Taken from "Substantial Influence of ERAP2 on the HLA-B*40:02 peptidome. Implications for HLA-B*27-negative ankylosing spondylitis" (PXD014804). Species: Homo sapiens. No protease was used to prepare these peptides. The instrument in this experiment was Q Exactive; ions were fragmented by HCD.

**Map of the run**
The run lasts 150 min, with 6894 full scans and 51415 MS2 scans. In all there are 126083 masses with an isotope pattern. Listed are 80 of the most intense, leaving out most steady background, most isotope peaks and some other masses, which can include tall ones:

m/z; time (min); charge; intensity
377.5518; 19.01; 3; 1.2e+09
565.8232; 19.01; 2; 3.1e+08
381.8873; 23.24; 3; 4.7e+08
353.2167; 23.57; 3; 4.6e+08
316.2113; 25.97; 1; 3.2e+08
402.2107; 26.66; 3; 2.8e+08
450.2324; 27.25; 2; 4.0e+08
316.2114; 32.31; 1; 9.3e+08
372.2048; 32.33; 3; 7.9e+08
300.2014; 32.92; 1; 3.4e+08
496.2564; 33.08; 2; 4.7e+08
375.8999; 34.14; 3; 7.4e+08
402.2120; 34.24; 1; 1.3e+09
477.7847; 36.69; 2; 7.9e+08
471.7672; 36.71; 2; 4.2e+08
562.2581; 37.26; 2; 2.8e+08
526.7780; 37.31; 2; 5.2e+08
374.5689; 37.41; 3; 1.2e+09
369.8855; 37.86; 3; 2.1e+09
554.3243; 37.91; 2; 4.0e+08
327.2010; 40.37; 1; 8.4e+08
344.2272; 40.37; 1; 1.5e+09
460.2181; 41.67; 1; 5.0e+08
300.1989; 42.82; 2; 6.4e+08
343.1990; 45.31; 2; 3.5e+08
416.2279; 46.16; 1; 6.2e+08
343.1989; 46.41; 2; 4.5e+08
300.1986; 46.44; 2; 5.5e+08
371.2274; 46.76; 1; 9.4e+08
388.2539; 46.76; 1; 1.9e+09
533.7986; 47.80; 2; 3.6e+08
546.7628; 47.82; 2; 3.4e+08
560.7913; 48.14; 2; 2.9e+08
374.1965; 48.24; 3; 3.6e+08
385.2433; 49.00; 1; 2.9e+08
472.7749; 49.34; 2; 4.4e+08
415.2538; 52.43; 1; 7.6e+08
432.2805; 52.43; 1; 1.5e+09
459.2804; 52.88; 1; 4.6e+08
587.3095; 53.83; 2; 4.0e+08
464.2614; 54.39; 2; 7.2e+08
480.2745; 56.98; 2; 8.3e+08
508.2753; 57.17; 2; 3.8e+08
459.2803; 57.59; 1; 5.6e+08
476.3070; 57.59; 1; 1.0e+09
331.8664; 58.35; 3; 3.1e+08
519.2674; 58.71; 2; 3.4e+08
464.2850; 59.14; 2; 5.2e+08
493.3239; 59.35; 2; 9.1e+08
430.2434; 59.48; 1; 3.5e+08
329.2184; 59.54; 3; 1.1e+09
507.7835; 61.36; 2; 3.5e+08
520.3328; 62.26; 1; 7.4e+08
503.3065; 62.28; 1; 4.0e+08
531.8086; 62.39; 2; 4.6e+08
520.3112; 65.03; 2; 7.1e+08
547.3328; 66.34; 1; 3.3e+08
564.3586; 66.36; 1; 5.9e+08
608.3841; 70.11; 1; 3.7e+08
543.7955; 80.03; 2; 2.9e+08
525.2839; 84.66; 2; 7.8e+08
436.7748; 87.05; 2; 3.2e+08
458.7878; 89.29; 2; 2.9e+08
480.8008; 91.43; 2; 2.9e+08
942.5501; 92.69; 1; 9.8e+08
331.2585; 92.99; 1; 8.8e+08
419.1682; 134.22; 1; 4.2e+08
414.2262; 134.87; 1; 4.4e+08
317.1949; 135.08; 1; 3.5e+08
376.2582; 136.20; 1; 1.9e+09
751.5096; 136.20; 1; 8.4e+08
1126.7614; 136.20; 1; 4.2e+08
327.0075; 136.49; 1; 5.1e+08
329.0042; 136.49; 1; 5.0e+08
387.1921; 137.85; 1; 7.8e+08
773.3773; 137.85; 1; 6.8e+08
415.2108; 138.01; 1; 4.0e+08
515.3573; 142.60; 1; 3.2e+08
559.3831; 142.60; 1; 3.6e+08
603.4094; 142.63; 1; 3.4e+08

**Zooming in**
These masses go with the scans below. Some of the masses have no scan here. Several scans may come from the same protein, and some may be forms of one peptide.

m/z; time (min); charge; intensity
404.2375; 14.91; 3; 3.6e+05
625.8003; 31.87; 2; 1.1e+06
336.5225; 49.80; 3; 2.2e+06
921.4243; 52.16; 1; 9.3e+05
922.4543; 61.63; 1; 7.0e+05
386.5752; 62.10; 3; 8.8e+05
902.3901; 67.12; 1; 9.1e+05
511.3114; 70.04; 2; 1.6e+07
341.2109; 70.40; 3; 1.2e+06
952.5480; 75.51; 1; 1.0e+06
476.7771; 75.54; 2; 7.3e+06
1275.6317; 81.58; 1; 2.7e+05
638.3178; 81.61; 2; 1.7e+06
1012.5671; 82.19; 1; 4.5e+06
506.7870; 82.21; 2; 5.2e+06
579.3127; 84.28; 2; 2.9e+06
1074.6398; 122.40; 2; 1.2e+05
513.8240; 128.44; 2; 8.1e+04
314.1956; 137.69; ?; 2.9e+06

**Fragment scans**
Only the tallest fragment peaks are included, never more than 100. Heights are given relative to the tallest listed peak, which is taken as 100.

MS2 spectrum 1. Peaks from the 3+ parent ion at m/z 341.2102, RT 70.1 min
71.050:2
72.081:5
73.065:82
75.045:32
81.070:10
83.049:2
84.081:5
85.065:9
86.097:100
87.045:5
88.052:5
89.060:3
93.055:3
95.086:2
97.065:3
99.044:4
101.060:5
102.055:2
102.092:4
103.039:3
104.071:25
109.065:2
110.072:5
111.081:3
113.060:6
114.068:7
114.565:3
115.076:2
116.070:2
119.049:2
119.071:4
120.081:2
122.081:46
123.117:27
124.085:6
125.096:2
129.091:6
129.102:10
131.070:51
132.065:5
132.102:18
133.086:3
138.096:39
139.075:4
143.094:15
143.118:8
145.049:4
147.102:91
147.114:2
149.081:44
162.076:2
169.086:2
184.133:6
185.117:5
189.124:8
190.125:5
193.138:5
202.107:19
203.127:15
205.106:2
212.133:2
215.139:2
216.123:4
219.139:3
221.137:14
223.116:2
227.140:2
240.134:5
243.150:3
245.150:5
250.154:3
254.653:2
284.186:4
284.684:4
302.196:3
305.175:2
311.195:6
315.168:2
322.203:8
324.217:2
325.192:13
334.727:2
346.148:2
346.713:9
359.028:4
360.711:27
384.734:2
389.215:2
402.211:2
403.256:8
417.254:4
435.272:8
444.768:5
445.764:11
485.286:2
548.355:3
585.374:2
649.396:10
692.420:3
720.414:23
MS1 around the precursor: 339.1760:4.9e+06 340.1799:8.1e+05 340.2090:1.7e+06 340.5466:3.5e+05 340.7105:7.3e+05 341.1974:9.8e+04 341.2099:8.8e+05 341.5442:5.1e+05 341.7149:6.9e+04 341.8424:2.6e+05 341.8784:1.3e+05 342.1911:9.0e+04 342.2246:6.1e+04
Interpreted peaks: 86.097 imm L/I, 102.055 imm E, 110.072 imm H, 132.102 y1, 189.124 y2, 325.192 b5++, 360.711 b6++, 417.254 b7++, 445.764 b8++, 692.420 a6, 720.414 b6
Call: HERILAIGL [85%]
From: Ras GTPase-activating-like protein IQGAP1 (IQGAP1, P46940)

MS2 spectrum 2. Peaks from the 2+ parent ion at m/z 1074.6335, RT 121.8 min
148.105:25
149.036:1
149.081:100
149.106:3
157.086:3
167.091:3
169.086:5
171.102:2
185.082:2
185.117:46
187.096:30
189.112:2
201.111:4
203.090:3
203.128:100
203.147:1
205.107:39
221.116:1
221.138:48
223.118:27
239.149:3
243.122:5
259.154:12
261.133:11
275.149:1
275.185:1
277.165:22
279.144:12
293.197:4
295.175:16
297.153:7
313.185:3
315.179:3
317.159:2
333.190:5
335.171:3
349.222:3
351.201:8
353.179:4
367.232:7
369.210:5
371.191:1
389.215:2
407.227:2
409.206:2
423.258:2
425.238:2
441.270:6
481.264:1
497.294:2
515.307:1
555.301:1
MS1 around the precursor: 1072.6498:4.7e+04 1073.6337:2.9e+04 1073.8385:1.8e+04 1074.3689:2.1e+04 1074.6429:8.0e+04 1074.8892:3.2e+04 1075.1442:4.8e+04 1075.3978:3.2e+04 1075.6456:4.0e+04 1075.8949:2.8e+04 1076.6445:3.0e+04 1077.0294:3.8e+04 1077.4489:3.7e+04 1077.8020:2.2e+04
Interpreted peaks: no ion series assigned
Call: unassigned

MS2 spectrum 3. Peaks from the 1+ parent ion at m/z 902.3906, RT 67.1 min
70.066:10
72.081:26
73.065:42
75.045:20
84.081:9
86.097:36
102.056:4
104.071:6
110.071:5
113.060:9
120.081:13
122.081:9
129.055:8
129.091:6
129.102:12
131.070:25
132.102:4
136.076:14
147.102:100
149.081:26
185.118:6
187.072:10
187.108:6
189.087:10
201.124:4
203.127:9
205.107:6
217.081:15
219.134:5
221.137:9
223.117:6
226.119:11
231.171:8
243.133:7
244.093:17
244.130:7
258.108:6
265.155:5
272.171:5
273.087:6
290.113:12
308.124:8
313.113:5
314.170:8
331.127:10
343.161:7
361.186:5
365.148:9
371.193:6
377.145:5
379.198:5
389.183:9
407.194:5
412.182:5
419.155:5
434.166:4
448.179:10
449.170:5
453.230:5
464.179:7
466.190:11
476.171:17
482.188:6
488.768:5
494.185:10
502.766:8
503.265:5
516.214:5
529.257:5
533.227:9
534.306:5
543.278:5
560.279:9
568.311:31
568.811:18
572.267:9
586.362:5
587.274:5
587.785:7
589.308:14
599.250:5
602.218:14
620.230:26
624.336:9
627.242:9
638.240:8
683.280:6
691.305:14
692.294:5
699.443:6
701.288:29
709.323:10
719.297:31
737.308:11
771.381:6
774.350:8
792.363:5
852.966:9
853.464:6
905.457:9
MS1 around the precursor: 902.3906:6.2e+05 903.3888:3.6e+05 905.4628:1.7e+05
Interpreted peaks: 72.081 imm V, 102.056 imm E, 120.081 imm F, 136.076 imm Y, 187.072 b2, 244.093 b3, 265.155 y2, 313.113 b4-H2O, 331.127 b4, 466.190 a5, 476.171 b5-H2O, 494.185 b5, 572.267 y5, 620.230 b7-H2O, 638.240 b7, 719.297 b8-H2O, 737.308 b8
Call: GEGSYGSVF [99%]
From: Serine/threonine-protein kinase 3 (STK3, Q13188)

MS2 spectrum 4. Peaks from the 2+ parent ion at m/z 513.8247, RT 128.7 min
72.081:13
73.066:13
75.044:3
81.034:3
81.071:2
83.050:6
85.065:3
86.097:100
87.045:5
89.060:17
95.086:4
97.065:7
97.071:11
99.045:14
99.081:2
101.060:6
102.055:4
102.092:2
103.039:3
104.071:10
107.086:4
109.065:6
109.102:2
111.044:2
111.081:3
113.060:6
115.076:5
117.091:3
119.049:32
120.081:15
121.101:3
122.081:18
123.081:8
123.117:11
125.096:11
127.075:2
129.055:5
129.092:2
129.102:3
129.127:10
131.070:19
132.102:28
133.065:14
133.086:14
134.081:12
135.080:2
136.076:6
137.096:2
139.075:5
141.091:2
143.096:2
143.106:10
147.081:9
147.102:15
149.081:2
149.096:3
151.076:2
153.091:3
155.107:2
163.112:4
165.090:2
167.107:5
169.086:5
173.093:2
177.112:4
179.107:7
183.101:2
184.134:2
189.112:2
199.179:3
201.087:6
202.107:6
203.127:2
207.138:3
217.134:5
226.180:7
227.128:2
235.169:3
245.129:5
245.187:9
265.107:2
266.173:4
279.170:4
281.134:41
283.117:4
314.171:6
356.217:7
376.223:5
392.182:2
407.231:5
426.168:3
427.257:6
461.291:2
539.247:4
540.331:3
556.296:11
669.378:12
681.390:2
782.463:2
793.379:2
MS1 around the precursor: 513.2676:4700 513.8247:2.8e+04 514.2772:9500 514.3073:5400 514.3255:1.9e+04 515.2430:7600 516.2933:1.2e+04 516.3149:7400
Interpreted peaks: 86.097 imm L/I, 102.055 imm E, 132.102 y1, 173.093 a2, 201.087 b2, 245.187 y2, 314.171 b3, 356.217 EII internal, 427.257 b4, 556.296 b5, 669.378 b6, 782.463 b7
Call: AEIIELLIL [99%]
From: Serine/threonine-protein phosphatase 6 regulatory ankyrin repeat subunit B (ANKRD44, Q8N8A2) (or a close relative)

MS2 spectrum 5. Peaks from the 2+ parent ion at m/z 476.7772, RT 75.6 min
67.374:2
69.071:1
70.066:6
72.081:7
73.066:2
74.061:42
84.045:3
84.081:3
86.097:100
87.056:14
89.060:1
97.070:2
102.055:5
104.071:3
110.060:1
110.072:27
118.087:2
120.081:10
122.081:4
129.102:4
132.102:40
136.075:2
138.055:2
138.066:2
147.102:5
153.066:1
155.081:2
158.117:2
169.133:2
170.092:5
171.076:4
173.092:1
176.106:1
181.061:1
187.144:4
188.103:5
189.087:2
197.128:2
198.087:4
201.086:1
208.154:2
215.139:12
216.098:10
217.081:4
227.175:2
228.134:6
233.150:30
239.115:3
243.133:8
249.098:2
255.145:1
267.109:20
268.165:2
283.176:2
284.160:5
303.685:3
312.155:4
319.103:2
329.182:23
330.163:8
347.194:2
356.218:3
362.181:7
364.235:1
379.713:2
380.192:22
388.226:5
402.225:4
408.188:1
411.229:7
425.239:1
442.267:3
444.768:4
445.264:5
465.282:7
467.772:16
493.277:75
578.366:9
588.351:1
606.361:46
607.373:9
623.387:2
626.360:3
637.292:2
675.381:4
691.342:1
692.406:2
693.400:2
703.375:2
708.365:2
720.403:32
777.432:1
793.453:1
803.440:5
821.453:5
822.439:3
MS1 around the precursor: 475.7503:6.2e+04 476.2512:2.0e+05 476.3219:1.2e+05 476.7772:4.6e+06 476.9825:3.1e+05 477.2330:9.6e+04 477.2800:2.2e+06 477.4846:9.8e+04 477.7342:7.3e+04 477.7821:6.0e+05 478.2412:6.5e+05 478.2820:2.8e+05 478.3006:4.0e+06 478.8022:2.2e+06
Interpreted peaks: 74.061 imm T, 84.045 imm E-H2O, 86.097 imm L/I, 87.056 imm N, 102.055 imm E, 110.072 imm H, 132.102 y1, 188.103 NT-CO internal, 198.087 NT-H2O internal, 215.139 y2-H2O, 216.098 NT internal, 227.175 LL internal, 228.134 IN internal, 233.150 y2, 239.115 a2, 243.133 EL internal, 249.098 b2-H2O, 267.109 b2, 303.685 b5++, 329.182 y3-H2O, 330.163 y3-NH3, 347.194 y3, 356.218 ELL internal, 362.181 b3-H2O, 380.192 b3, 402.225 b7-H2O++, 411.229 b7++, 442.267 y4-H2O, 465.282 a4, 467.772 p-H2O++, 493.277 b4, 578.366 a5, 588.351 b5-H2O, 606.361 b5, 692.406 a6, 703.375 b6-NH3, 720.403 b6, 793.453 a7, 803.440 b7-H2O, 821.453 b7
Call: HELLINTL [99%]
From: Serine/threonine-protein phosphatase 6 regulatory ankyrin repeat subunit B (ANKRD44, Q8N8A2) (or a close relative)

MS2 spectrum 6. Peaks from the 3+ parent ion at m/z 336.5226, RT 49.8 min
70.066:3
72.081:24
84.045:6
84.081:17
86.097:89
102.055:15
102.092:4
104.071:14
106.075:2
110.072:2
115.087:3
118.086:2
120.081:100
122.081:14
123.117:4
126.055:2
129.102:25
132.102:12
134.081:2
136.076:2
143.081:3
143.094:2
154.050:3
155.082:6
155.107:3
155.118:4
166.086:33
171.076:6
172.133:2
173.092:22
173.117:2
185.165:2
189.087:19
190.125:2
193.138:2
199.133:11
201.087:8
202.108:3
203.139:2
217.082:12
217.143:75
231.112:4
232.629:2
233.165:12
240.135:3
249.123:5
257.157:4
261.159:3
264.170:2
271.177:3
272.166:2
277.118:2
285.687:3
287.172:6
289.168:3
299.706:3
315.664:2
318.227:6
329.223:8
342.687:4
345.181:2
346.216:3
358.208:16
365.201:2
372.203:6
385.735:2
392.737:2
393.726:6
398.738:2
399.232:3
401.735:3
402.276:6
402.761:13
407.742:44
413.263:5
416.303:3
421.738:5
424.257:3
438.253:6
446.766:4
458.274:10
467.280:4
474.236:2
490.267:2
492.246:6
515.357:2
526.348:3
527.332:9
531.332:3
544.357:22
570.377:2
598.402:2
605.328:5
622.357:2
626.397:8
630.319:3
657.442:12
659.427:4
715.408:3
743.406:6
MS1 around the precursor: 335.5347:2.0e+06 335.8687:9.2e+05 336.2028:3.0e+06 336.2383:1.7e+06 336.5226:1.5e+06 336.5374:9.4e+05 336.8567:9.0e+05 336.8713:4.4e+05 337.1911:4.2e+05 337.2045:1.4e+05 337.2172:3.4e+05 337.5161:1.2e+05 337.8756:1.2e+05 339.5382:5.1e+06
Interpreted peaks: 72.081 imm V, 84.045 imm E-H2O, 84.081 imm K-NH3, 86.097 imm L/I, 102.055 imm E, 120.081 imm F, 166.086 y1, 173.092 b3++, 189.087 a2, 217.082 b2, 315.664 b5++, 345.181 b3, 372.203 b6++, 399.232 REL internal, 421.738 b7++, 527.332 KREL internal, 630.319 b5, 715.408 a6, 743.406 b6
Call: SEKRELVF [85%]
From: Eukaryotic translation initiation factor 1A, Y-chromosomal (EIF1AY, O14602) (or a close relative)

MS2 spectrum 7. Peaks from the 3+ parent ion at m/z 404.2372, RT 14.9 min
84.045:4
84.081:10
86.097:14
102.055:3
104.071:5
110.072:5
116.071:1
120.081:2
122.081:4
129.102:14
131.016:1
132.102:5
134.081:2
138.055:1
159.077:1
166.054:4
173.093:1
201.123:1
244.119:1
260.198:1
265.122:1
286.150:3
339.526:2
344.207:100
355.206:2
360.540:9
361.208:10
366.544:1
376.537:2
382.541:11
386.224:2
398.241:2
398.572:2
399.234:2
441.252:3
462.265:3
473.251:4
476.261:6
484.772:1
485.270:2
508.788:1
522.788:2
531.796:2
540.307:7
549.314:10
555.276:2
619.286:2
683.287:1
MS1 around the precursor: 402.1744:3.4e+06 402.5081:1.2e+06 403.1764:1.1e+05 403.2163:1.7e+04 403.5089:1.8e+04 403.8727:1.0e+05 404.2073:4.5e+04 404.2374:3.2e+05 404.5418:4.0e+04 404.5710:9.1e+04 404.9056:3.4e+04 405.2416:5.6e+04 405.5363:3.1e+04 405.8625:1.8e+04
Interpreted peaks: no ion series assigned
Call: no reliable match

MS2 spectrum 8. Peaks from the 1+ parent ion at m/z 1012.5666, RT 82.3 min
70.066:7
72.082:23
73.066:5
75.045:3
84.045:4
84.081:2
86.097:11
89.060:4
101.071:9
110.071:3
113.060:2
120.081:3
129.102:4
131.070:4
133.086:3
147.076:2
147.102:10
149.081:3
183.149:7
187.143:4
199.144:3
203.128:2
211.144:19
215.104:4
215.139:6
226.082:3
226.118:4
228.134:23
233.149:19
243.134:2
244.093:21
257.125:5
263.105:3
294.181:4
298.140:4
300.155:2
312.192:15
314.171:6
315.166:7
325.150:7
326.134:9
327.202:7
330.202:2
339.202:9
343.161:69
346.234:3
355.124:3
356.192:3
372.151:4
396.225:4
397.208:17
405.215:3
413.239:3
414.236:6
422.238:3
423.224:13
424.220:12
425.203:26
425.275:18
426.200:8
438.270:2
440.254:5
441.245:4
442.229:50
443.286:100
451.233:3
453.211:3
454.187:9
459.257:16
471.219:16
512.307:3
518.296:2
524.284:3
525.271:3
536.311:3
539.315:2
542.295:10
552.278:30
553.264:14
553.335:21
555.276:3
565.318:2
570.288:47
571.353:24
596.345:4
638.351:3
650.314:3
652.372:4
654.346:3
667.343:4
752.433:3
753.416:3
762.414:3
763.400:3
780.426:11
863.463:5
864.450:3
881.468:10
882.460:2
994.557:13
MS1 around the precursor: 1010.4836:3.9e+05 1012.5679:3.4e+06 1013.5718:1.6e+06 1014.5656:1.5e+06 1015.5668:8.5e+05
Interpreted peaks: 70.066 imm P, 72.082 imm V, 84.045 imm Q-NH3, 86.097 imm L/I, 101.071 a1, 183.149 PL-CO internal, 199.144 VV internal, 211.144 PL internal, 215.104 DV internal, 215.139 y2-H2O, 226.118 QP internal, 228.134 VQ internal, 233.149 y2, 244.093 b2, 294.181 PLT-H2O internal, 312.192 PLT internal, 314.171 DVV internal, 315.166 a3, 327.202 VVQ internal, 339.202 QPL internal, 343.161 b3, 346.234 y3, 414.236 a4, 424.220 b4-H2O, 425.203 b4-NH3, 425.275 y4-H2O, 438.270 VQPL internal, 442.229 b4, 443.286 y4, 542.295 a5, 552.278 b5-H2O, 553.264 b5-NH3, 553.335 y5-H2O, 570.288 b5, 650.314 b6-NH3, 667.343 b6, 752.433 a7, 762.414 b7-H2O, 763.400 b7-NH3, 780.426 b7, 863.463 b8-H2O, 864.450 b8-NH3, 881.468 b8, 994.557 p-H2O
Call: QDVVQPLTL [99%]
From: Lipid droplet-regulating VLDL assembly factor AUP1 (AUP1, Q9Y679)

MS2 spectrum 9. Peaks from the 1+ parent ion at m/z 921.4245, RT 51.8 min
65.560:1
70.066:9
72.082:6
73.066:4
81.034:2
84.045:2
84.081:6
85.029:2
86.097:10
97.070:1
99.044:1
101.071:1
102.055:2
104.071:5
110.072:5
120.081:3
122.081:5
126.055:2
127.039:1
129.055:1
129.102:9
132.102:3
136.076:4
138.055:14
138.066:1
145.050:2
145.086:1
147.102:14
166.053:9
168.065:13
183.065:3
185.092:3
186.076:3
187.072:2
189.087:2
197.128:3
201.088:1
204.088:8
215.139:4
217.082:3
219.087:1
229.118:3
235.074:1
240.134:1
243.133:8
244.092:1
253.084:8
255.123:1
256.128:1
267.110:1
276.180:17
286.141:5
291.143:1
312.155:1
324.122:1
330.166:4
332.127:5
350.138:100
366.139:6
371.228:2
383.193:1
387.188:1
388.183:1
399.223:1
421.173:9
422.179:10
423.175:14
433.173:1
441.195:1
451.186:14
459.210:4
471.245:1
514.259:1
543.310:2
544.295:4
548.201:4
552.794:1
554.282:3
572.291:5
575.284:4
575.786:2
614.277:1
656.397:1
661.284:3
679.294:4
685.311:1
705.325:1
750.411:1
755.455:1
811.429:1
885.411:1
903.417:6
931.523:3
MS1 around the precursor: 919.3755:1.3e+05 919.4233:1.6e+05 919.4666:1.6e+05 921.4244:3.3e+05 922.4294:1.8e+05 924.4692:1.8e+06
Interpreted peaks: 70.066 imm P, 84.045 imm E-H2O, 86.097 imm L/I, 102.055 imm E, 166.053 y1, 185.092 PS internal, 189.087 y2-CH4SO, 215.139 a2, 217.082 DT internal, 229.118 LD internal, 235.074 y2-H2O, 243.133 b2, 253.084 y2, 286.141 y3-CH4SO, 312.155 LDT-H2O internal, 330.166 LDT internal, 332.127 y3-H2O, 350.138 y3, 387.188 y4-CH4SO, 433.173 y4-H2O, 451.186 y4, 459.210 ELDT internal, 471.245 b4, 544.295 a5, 548.201 y5-H2O, 554.282 b5-H2O, 572.291 b5, 661.284 y6-H2O, 679.294 y6, 903.417 p-H2O
Call: IELDTPSM(ox) [99%]
From: Alanyl-tRNA editing protein Aarsd1 (AARSD1, Q9BTE6)

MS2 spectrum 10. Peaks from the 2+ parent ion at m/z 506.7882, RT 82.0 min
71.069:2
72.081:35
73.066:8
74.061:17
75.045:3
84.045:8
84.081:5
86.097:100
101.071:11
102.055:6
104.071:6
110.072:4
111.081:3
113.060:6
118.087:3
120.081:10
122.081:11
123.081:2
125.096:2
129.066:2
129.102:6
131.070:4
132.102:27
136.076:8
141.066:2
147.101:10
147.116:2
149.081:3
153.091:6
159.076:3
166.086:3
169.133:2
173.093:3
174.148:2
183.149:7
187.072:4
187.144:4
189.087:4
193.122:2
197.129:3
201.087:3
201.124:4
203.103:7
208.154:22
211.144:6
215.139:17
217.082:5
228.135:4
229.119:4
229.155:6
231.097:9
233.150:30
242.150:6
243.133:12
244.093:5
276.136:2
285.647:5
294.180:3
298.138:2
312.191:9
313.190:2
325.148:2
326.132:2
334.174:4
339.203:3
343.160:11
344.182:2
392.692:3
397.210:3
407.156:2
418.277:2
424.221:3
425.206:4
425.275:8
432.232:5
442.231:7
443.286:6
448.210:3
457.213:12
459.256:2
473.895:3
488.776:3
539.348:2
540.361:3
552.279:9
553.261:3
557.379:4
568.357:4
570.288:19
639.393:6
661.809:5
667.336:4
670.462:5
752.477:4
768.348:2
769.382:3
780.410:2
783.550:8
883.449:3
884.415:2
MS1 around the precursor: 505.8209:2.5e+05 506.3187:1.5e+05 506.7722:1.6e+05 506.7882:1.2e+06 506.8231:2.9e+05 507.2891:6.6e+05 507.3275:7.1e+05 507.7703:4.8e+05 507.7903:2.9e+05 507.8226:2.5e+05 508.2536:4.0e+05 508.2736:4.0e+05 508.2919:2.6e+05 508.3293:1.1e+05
The same neutral mass as scan 8, in a different charge state and at about the same time. Shared peaks include scan 8's b2, b3, b4, b5, b6, y2 and y4.
Interpreted peaks: 72.081 imm V, 74.061 imm T, 84.045 imm Q-NH3, 86.097 imm L/I, 101.071 a1, 132.102 y1, 183.149 PL-CO internal, 211.144 PL internal, 215.139 y2-H2O, 228.135 VQ internal, 233.150 y2, 244.093 b2, 294.180 PLT-H2O internal, 312.191 PLT internal, 325.148 b3-H2O, 326.132 b3-NH3, 339.203 QPL internal, 343.160 b3, 424.221 b4-H2O, 425.206 b4-NH3, 425.275 y4-H2O, 442.231 b4, 443.286 y4, 552.279 b5-H2O, 553.261 b5-NH3, 570.288 b5, 667.336 b6
Call: QDVVQPLTL [99%]
From: Lipid droplet-regulating VLDL assembly factor AUP1 (AUP1, Q9Y679)

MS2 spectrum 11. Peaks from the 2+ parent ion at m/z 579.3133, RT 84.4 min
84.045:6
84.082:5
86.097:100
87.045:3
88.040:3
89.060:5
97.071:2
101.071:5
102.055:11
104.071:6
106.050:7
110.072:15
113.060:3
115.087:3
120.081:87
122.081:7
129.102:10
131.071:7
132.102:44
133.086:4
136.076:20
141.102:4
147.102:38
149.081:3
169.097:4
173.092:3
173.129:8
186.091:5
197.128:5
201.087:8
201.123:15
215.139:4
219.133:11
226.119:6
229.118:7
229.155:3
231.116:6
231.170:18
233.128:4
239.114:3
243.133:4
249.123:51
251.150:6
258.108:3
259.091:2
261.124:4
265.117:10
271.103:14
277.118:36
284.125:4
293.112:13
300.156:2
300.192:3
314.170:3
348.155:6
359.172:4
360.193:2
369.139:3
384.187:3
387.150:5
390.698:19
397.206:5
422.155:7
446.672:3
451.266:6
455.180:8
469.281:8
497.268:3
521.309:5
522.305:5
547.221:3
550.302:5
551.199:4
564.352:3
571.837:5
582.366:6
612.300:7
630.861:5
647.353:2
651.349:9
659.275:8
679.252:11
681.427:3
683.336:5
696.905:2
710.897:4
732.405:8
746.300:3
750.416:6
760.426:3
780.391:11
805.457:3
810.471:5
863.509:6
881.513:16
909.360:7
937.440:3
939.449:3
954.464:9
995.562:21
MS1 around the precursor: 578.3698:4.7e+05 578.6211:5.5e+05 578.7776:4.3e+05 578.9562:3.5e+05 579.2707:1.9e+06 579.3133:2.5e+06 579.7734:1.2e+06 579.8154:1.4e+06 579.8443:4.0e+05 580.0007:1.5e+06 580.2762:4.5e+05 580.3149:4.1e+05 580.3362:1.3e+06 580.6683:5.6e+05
Interpreted peaks: 84.045 imm E-H2O, 86.097 imm L/I, 102.055 imm E, 110.072 imm H, 120.081 imm F, 132.102 y1, 173.092 EA-CO internal, 173.129 TV-CO internal, 201.087 EA internal, 201.123 TV internal, 229.118 EV internal, 231.170 y2, 239.114 HT internal, 249.123 a2, 251.150 LH internal, 277.118 b2, 300.156 AEV internal, 348.155 b3, 451.266 y4-H2O, 469.281 y4, 564.352 y5-H2O, 582.366 y5, 681.427 y6, 810.471 y7, 863.509 y8-H2O, 881.513 y8
Call: FEAEVLHTVL [99%]
From: Cytoplasmic tRNA 2-thiolation protein 1 (CTU1, Q7Z7A3)

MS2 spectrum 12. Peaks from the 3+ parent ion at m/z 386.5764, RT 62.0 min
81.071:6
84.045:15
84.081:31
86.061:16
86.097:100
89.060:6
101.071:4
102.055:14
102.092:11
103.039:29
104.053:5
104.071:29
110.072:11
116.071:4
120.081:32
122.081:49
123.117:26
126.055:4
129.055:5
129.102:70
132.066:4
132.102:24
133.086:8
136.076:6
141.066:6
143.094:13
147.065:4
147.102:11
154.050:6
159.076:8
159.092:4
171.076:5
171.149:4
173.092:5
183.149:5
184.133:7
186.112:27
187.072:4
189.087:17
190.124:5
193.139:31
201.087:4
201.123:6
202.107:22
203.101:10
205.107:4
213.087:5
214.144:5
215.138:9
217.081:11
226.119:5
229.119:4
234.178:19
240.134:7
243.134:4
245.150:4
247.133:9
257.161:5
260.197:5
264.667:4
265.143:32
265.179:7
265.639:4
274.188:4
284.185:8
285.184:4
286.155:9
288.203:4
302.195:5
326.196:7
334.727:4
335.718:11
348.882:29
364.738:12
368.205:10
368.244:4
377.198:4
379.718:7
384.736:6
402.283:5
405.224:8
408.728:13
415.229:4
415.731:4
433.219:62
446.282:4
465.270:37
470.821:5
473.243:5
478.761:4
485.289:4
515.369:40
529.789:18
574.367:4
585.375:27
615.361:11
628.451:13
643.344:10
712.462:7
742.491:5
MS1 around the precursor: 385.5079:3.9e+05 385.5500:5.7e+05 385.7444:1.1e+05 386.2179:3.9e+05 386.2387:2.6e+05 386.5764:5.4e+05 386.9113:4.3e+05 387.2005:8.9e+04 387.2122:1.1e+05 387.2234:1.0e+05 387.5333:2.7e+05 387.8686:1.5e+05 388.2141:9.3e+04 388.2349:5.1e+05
Interpreted peaks: 84.045 imm E-H2O, 84.081 imm K-NH3, 86.097 imm L/I, 102.055 imm E, 120.081 imm F, 132.102 y1, 265.639 b4++, 286.155 b2, 288.203 y2, 405.224 a3, 433.219 b3, 515.369 y4, 628.451 y5
Call: REFPLKVRL [99%]
From: Ubiquitin domain-containing protein 1 (UBTD1, Q9HAC8)

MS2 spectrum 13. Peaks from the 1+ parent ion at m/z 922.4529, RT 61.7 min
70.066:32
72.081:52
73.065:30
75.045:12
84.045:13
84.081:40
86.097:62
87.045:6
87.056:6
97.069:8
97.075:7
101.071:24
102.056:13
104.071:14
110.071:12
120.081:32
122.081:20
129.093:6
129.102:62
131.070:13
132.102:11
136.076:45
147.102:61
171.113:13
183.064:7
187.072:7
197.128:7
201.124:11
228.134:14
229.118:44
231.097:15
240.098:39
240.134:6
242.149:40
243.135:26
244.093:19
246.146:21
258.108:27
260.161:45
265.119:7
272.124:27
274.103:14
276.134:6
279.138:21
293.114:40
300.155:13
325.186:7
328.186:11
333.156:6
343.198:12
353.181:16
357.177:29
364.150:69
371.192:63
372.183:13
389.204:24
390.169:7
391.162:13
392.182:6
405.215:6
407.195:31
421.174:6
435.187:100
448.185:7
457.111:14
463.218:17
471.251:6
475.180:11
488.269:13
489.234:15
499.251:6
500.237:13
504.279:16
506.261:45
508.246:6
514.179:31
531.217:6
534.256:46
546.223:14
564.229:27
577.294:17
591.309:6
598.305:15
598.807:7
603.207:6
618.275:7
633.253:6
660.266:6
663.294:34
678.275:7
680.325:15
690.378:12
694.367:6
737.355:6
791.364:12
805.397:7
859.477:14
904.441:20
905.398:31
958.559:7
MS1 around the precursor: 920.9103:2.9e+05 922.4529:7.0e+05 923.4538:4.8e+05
Interpreted peaks: 72.081 imm V, 84.045 imm E-H2O, 86.097 imm L/I, 101.071 imm Q, 102.056 imm E, 132.102 y1, 136.076 imm Y, 242.149 y2-H2O, 260.161 y2, 265.119 a2, 272.124 EAA internal, 293.114 b2, 300.155 AVE internal, 357.177 VEQ internal, 364.150 b3, 371.192 y3-H2O, 389.204 y3, 407.195 a4, 435.187 b4, 471.251 y4-NH3, 488.269 y4, 506.261 a5, 534.256 b5, 663.294 b6, 791.364 b7, 904.441 p-H2O
Call: YEAAVEQL [65%]; else AYEAVEQL [30%]
From: ATPase family AAA domain-containing protein 3A (ATAD3A, Q9NVI7) (or a close relative), if the peptide is right

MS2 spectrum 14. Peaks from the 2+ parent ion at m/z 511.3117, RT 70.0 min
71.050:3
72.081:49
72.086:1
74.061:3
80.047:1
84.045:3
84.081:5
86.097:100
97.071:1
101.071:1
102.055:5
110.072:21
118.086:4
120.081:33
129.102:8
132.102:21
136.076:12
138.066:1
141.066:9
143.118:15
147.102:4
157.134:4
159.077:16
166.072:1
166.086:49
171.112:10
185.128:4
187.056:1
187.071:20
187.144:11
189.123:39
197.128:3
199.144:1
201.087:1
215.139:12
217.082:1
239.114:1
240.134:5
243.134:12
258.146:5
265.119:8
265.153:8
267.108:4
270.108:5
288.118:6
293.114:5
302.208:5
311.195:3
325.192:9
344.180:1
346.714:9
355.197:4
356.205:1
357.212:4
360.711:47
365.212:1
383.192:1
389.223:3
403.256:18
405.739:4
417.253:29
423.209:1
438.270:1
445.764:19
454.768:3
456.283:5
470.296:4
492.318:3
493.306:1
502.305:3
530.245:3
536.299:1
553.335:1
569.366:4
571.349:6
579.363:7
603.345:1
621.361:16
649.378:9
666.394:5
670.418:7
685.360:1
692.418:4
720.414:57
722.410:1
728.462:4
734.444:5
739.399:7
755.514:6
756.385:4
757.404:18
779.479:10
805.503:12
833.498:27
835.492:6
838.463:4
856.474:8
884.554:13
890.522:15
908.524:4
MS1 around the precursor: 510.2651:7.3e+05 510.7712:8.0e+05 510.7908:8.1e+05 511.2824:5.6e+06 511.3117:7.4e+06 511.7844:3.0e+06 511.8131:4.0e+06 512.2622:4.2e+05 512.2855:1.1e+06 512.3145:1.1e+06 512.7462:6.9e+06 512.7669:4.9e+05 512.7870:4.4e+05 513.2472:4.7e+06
Same neutral mass as scan 1, at another charge and at about the same time. The peaks in common include scan 1's b5++, b6, b6++, b7++, b8++, y1 and y2.
Interpreted peaks: 84.045 imm E-H2O, 86.097 imm L/I, 102.055 imm E, 110.072 imm H, 132.102 y1, 157.134 LA-CO internal, 171.112 y2-H2O, 185.128 LA internal, 189.123 y2, 239.114 a2, 267.108 b2, 302.208 y3, 325.192 b5++, 360.711 b6++, 417.253 b7++, 423.209 b3, 445.764 b8++, 502.305 p-H2O++, 536.299 b4, 649.378 b5, 692.418 a6, 720.414 b6, 755.514 y7, 805.503 a7, 833.498 b7, 884.554 y8, 890.522 b8
Call: HERILAIGL [99%]
From: Ras GTPase-activating-like protein IQGAP1 (IQGAP1, P46940)
Another precursor seems to contribute: GETIEKVVF, 2+, precursor 511.28. Ions: 166.086 y1, 187.071 b2, 265.153 y2, 288.118 b3, 492.318 y4, 530.245 b5, 621.361 y5, 734.444 y6, 757.404 b7, 835.492 y7, 856.474 b8

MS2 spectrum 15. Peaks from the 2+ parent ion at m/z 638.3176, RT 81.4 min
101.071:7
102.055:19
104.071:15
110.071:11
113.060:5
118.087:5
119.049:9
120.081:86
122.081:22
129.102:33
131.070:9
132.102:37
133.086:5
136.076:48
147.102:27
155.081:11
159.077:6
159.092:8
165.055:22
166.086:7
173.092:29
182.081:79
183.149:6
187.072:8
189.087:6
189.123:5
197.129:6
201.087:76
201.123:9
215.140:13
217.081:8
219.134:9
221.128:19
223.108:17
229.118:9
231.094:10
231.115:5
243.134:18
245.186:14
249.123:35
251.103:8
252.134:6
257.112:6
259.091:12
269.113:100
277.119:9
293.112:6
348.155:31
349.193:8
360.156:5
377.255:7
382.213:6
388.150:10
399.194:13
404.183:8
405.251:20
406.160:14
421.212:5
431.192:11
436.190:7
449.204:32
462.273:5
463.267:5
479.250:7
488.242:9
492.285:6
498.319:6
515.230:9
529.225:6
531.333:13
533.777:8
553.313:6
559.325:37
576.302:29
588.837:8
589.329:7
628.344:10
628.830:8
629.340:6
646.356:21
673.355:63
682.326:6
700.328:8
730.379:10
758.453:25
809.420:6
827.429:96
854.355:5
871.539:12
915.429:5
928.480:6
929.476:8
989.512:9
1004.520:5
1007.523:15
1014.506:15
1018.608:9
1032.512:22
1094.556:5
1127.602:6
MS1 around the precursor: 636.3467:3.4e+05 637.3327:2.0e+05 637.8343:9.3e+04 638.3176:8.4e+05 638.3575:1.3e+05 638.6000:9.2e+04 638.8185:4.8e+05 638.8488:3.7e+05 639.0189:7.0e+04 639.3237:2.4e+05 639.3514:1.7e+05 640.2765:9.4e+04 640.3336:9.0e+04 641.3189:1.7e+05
Interpreted peaks: 102.055 imm E, 120.081 imm F, 136.076 imm Y, 155.081 PG internal, 173.092 a2, 182.081 y1, 201.087 b2, 201.123 IS internal, 221.128 FT-CO internal, 231.115 FT-H2O internal, 249.123 FT internal, 251.103 y2-H2O, 252.134 PGP internal, 269.113 y2, 277.119 EF internal, 348.155 b3, 405.251 PPPI internal, 431.192 b4-H2O, 449.204 b4, 479.250 y4, 492.285 PPPIS internal, 559.325 PGPPPI internal, 576.302 y5, 673.355 y6, 682.326 b7-H2O, 700.328 b7, 730.379 y7, 809.420 y8-H2O, 827.429 y8, 928.480 y9, 989.512 b10-H2O, 1007.523 b10, 1094.556 b11
Call: AEFTPGPPPISY [99%]
From: Zinc finger MIZ domain-containing protein 2 (ZMIZ2, Q8NF64)

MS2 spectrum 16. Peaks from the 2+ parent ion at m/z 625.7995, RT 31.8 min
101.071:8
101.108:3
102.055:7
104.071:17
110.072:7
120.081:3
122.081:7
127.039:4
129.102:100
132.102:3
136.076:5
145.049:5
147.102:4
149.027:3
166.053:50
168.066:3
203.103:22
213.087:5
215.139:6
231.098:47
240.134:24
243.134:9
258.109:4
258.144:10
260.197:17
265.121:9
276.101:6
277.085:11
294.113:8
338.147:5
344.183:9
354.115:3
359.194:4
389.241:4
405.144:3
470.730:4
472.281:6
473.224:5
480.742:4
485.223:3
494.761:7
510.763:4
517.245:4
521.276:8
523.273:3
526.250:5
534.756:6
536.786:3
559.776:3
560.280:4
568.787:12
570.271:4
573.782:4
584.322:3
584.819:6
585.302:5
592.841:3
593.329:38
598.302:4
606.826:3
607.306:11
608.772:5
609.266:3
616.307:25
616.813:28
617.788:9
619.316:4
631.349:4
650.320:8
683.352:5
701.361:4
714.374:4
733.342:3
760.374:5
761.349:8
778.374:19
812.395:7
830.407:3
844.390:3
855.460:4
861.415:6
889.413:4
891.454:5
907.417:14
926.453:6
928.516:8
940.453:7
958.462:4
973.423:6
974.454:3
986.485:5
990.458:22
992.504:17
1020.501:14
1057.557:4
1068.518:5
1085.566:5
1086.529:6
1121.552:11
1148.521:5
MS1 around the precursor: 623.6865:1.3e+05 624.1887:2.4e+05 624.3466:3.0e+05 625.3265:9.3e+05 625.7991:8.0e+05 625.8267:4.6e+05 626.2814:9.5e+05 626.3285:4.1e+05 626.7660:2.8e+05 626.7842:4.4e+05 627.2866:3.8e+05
Interpreted peaks: 101.071 imm Q, 101.108 imm K, 102.055 imm E, 166.053 y1, 203.103 a2, 213.087 b2-H2O, 231.098 b2, 265.121 y2, 344.183 b3, 473.224 b4, 485.223 b8-NH3++, 510.763 y8++, 521.276 y4, 534.756 b9-NH3++, 650.320 y5, 714.374 y6-CH4SO, 760.374 y6-H2O, 761.349 y6-NH3, 778.374 y6, 889.413 y7-H2O, 907.417 y7, 986.485 b8, 1020.501 y8, 1068.518 b9-NH3
Call: TELEQEKQVM(ox) [99%]
From: Unconventional myosin-Va (MYO5A, Q9Y4I1)
Another precursor seems to contribute: KETIM(ox)NQEKL, 2+, precursor 625.33. Ions: 132.102 y1, 258.144 b2, 260.197 y2, 359.194 b3, 389.241 y3, 619.316 b5, 861.415 b7, 990.458 b8, 992.504 y8, 1121.552 y9

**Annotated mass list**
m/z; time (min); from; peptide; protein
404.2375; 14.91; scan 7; unknown; -
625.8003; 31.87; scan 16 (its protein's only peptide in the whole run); TELEQEKQVM(ox); MYO5A (rests on one peptide)
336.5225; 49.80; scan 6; SEKRELVF; EIF1AY (or a close relative)
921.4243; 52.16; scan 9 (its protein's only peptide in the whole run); IELDTPSM(ox); AARSD1 (rests on one peptide)
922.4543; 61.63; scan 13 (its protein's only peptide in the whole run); YEAAVEQL (uncertain); ATAD3A (or a close relative), if the peptide is right (rests on one peptide)
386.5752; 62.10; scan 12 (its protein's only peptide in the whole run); REFPLKVRL; UBTD1 (rests on one peptide)
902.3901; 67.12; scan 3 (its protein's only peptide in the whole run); GEGSYGSVF; STK3 (rests on one peptide)
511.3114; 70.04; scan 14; HERILAIGL; IQGAP1
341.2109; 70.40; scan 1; HERILAIGL; IQGAP1
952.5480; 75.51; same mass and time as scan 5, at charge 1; HELLINTL; ANKRD44 (or a close relative)
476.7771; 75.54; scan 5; HELLINTL; ANKRD44 (or a close relative)
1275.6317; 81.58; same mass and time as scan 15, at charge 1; AEFTPGPPPISY; ZMIZ2
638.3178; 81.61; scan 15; AEFTPGPPPISY; ZMIZ2
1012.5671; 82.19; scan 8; QDVVQPLTL; AUP1
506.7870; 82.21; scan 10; QDVVQPLTL; AUP1
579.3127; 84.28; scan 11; FEAEVLHTVL; CTU1
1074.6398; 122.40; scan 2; unknown; -
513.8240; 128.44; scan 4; AEIIELLIL; ANKRD44 (or a close relative)
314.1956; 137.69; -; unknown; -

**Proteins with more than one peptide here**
- Scans 4 and 5: 2 peptides of Serine/threonine-protein phosphatase 6 regulatory ankyrin repeat subunit B (ANKRD44, Q8N8A2). These scans cover residues 54-62 and 351-358 of its 993 residues. Each could also come from a close relative.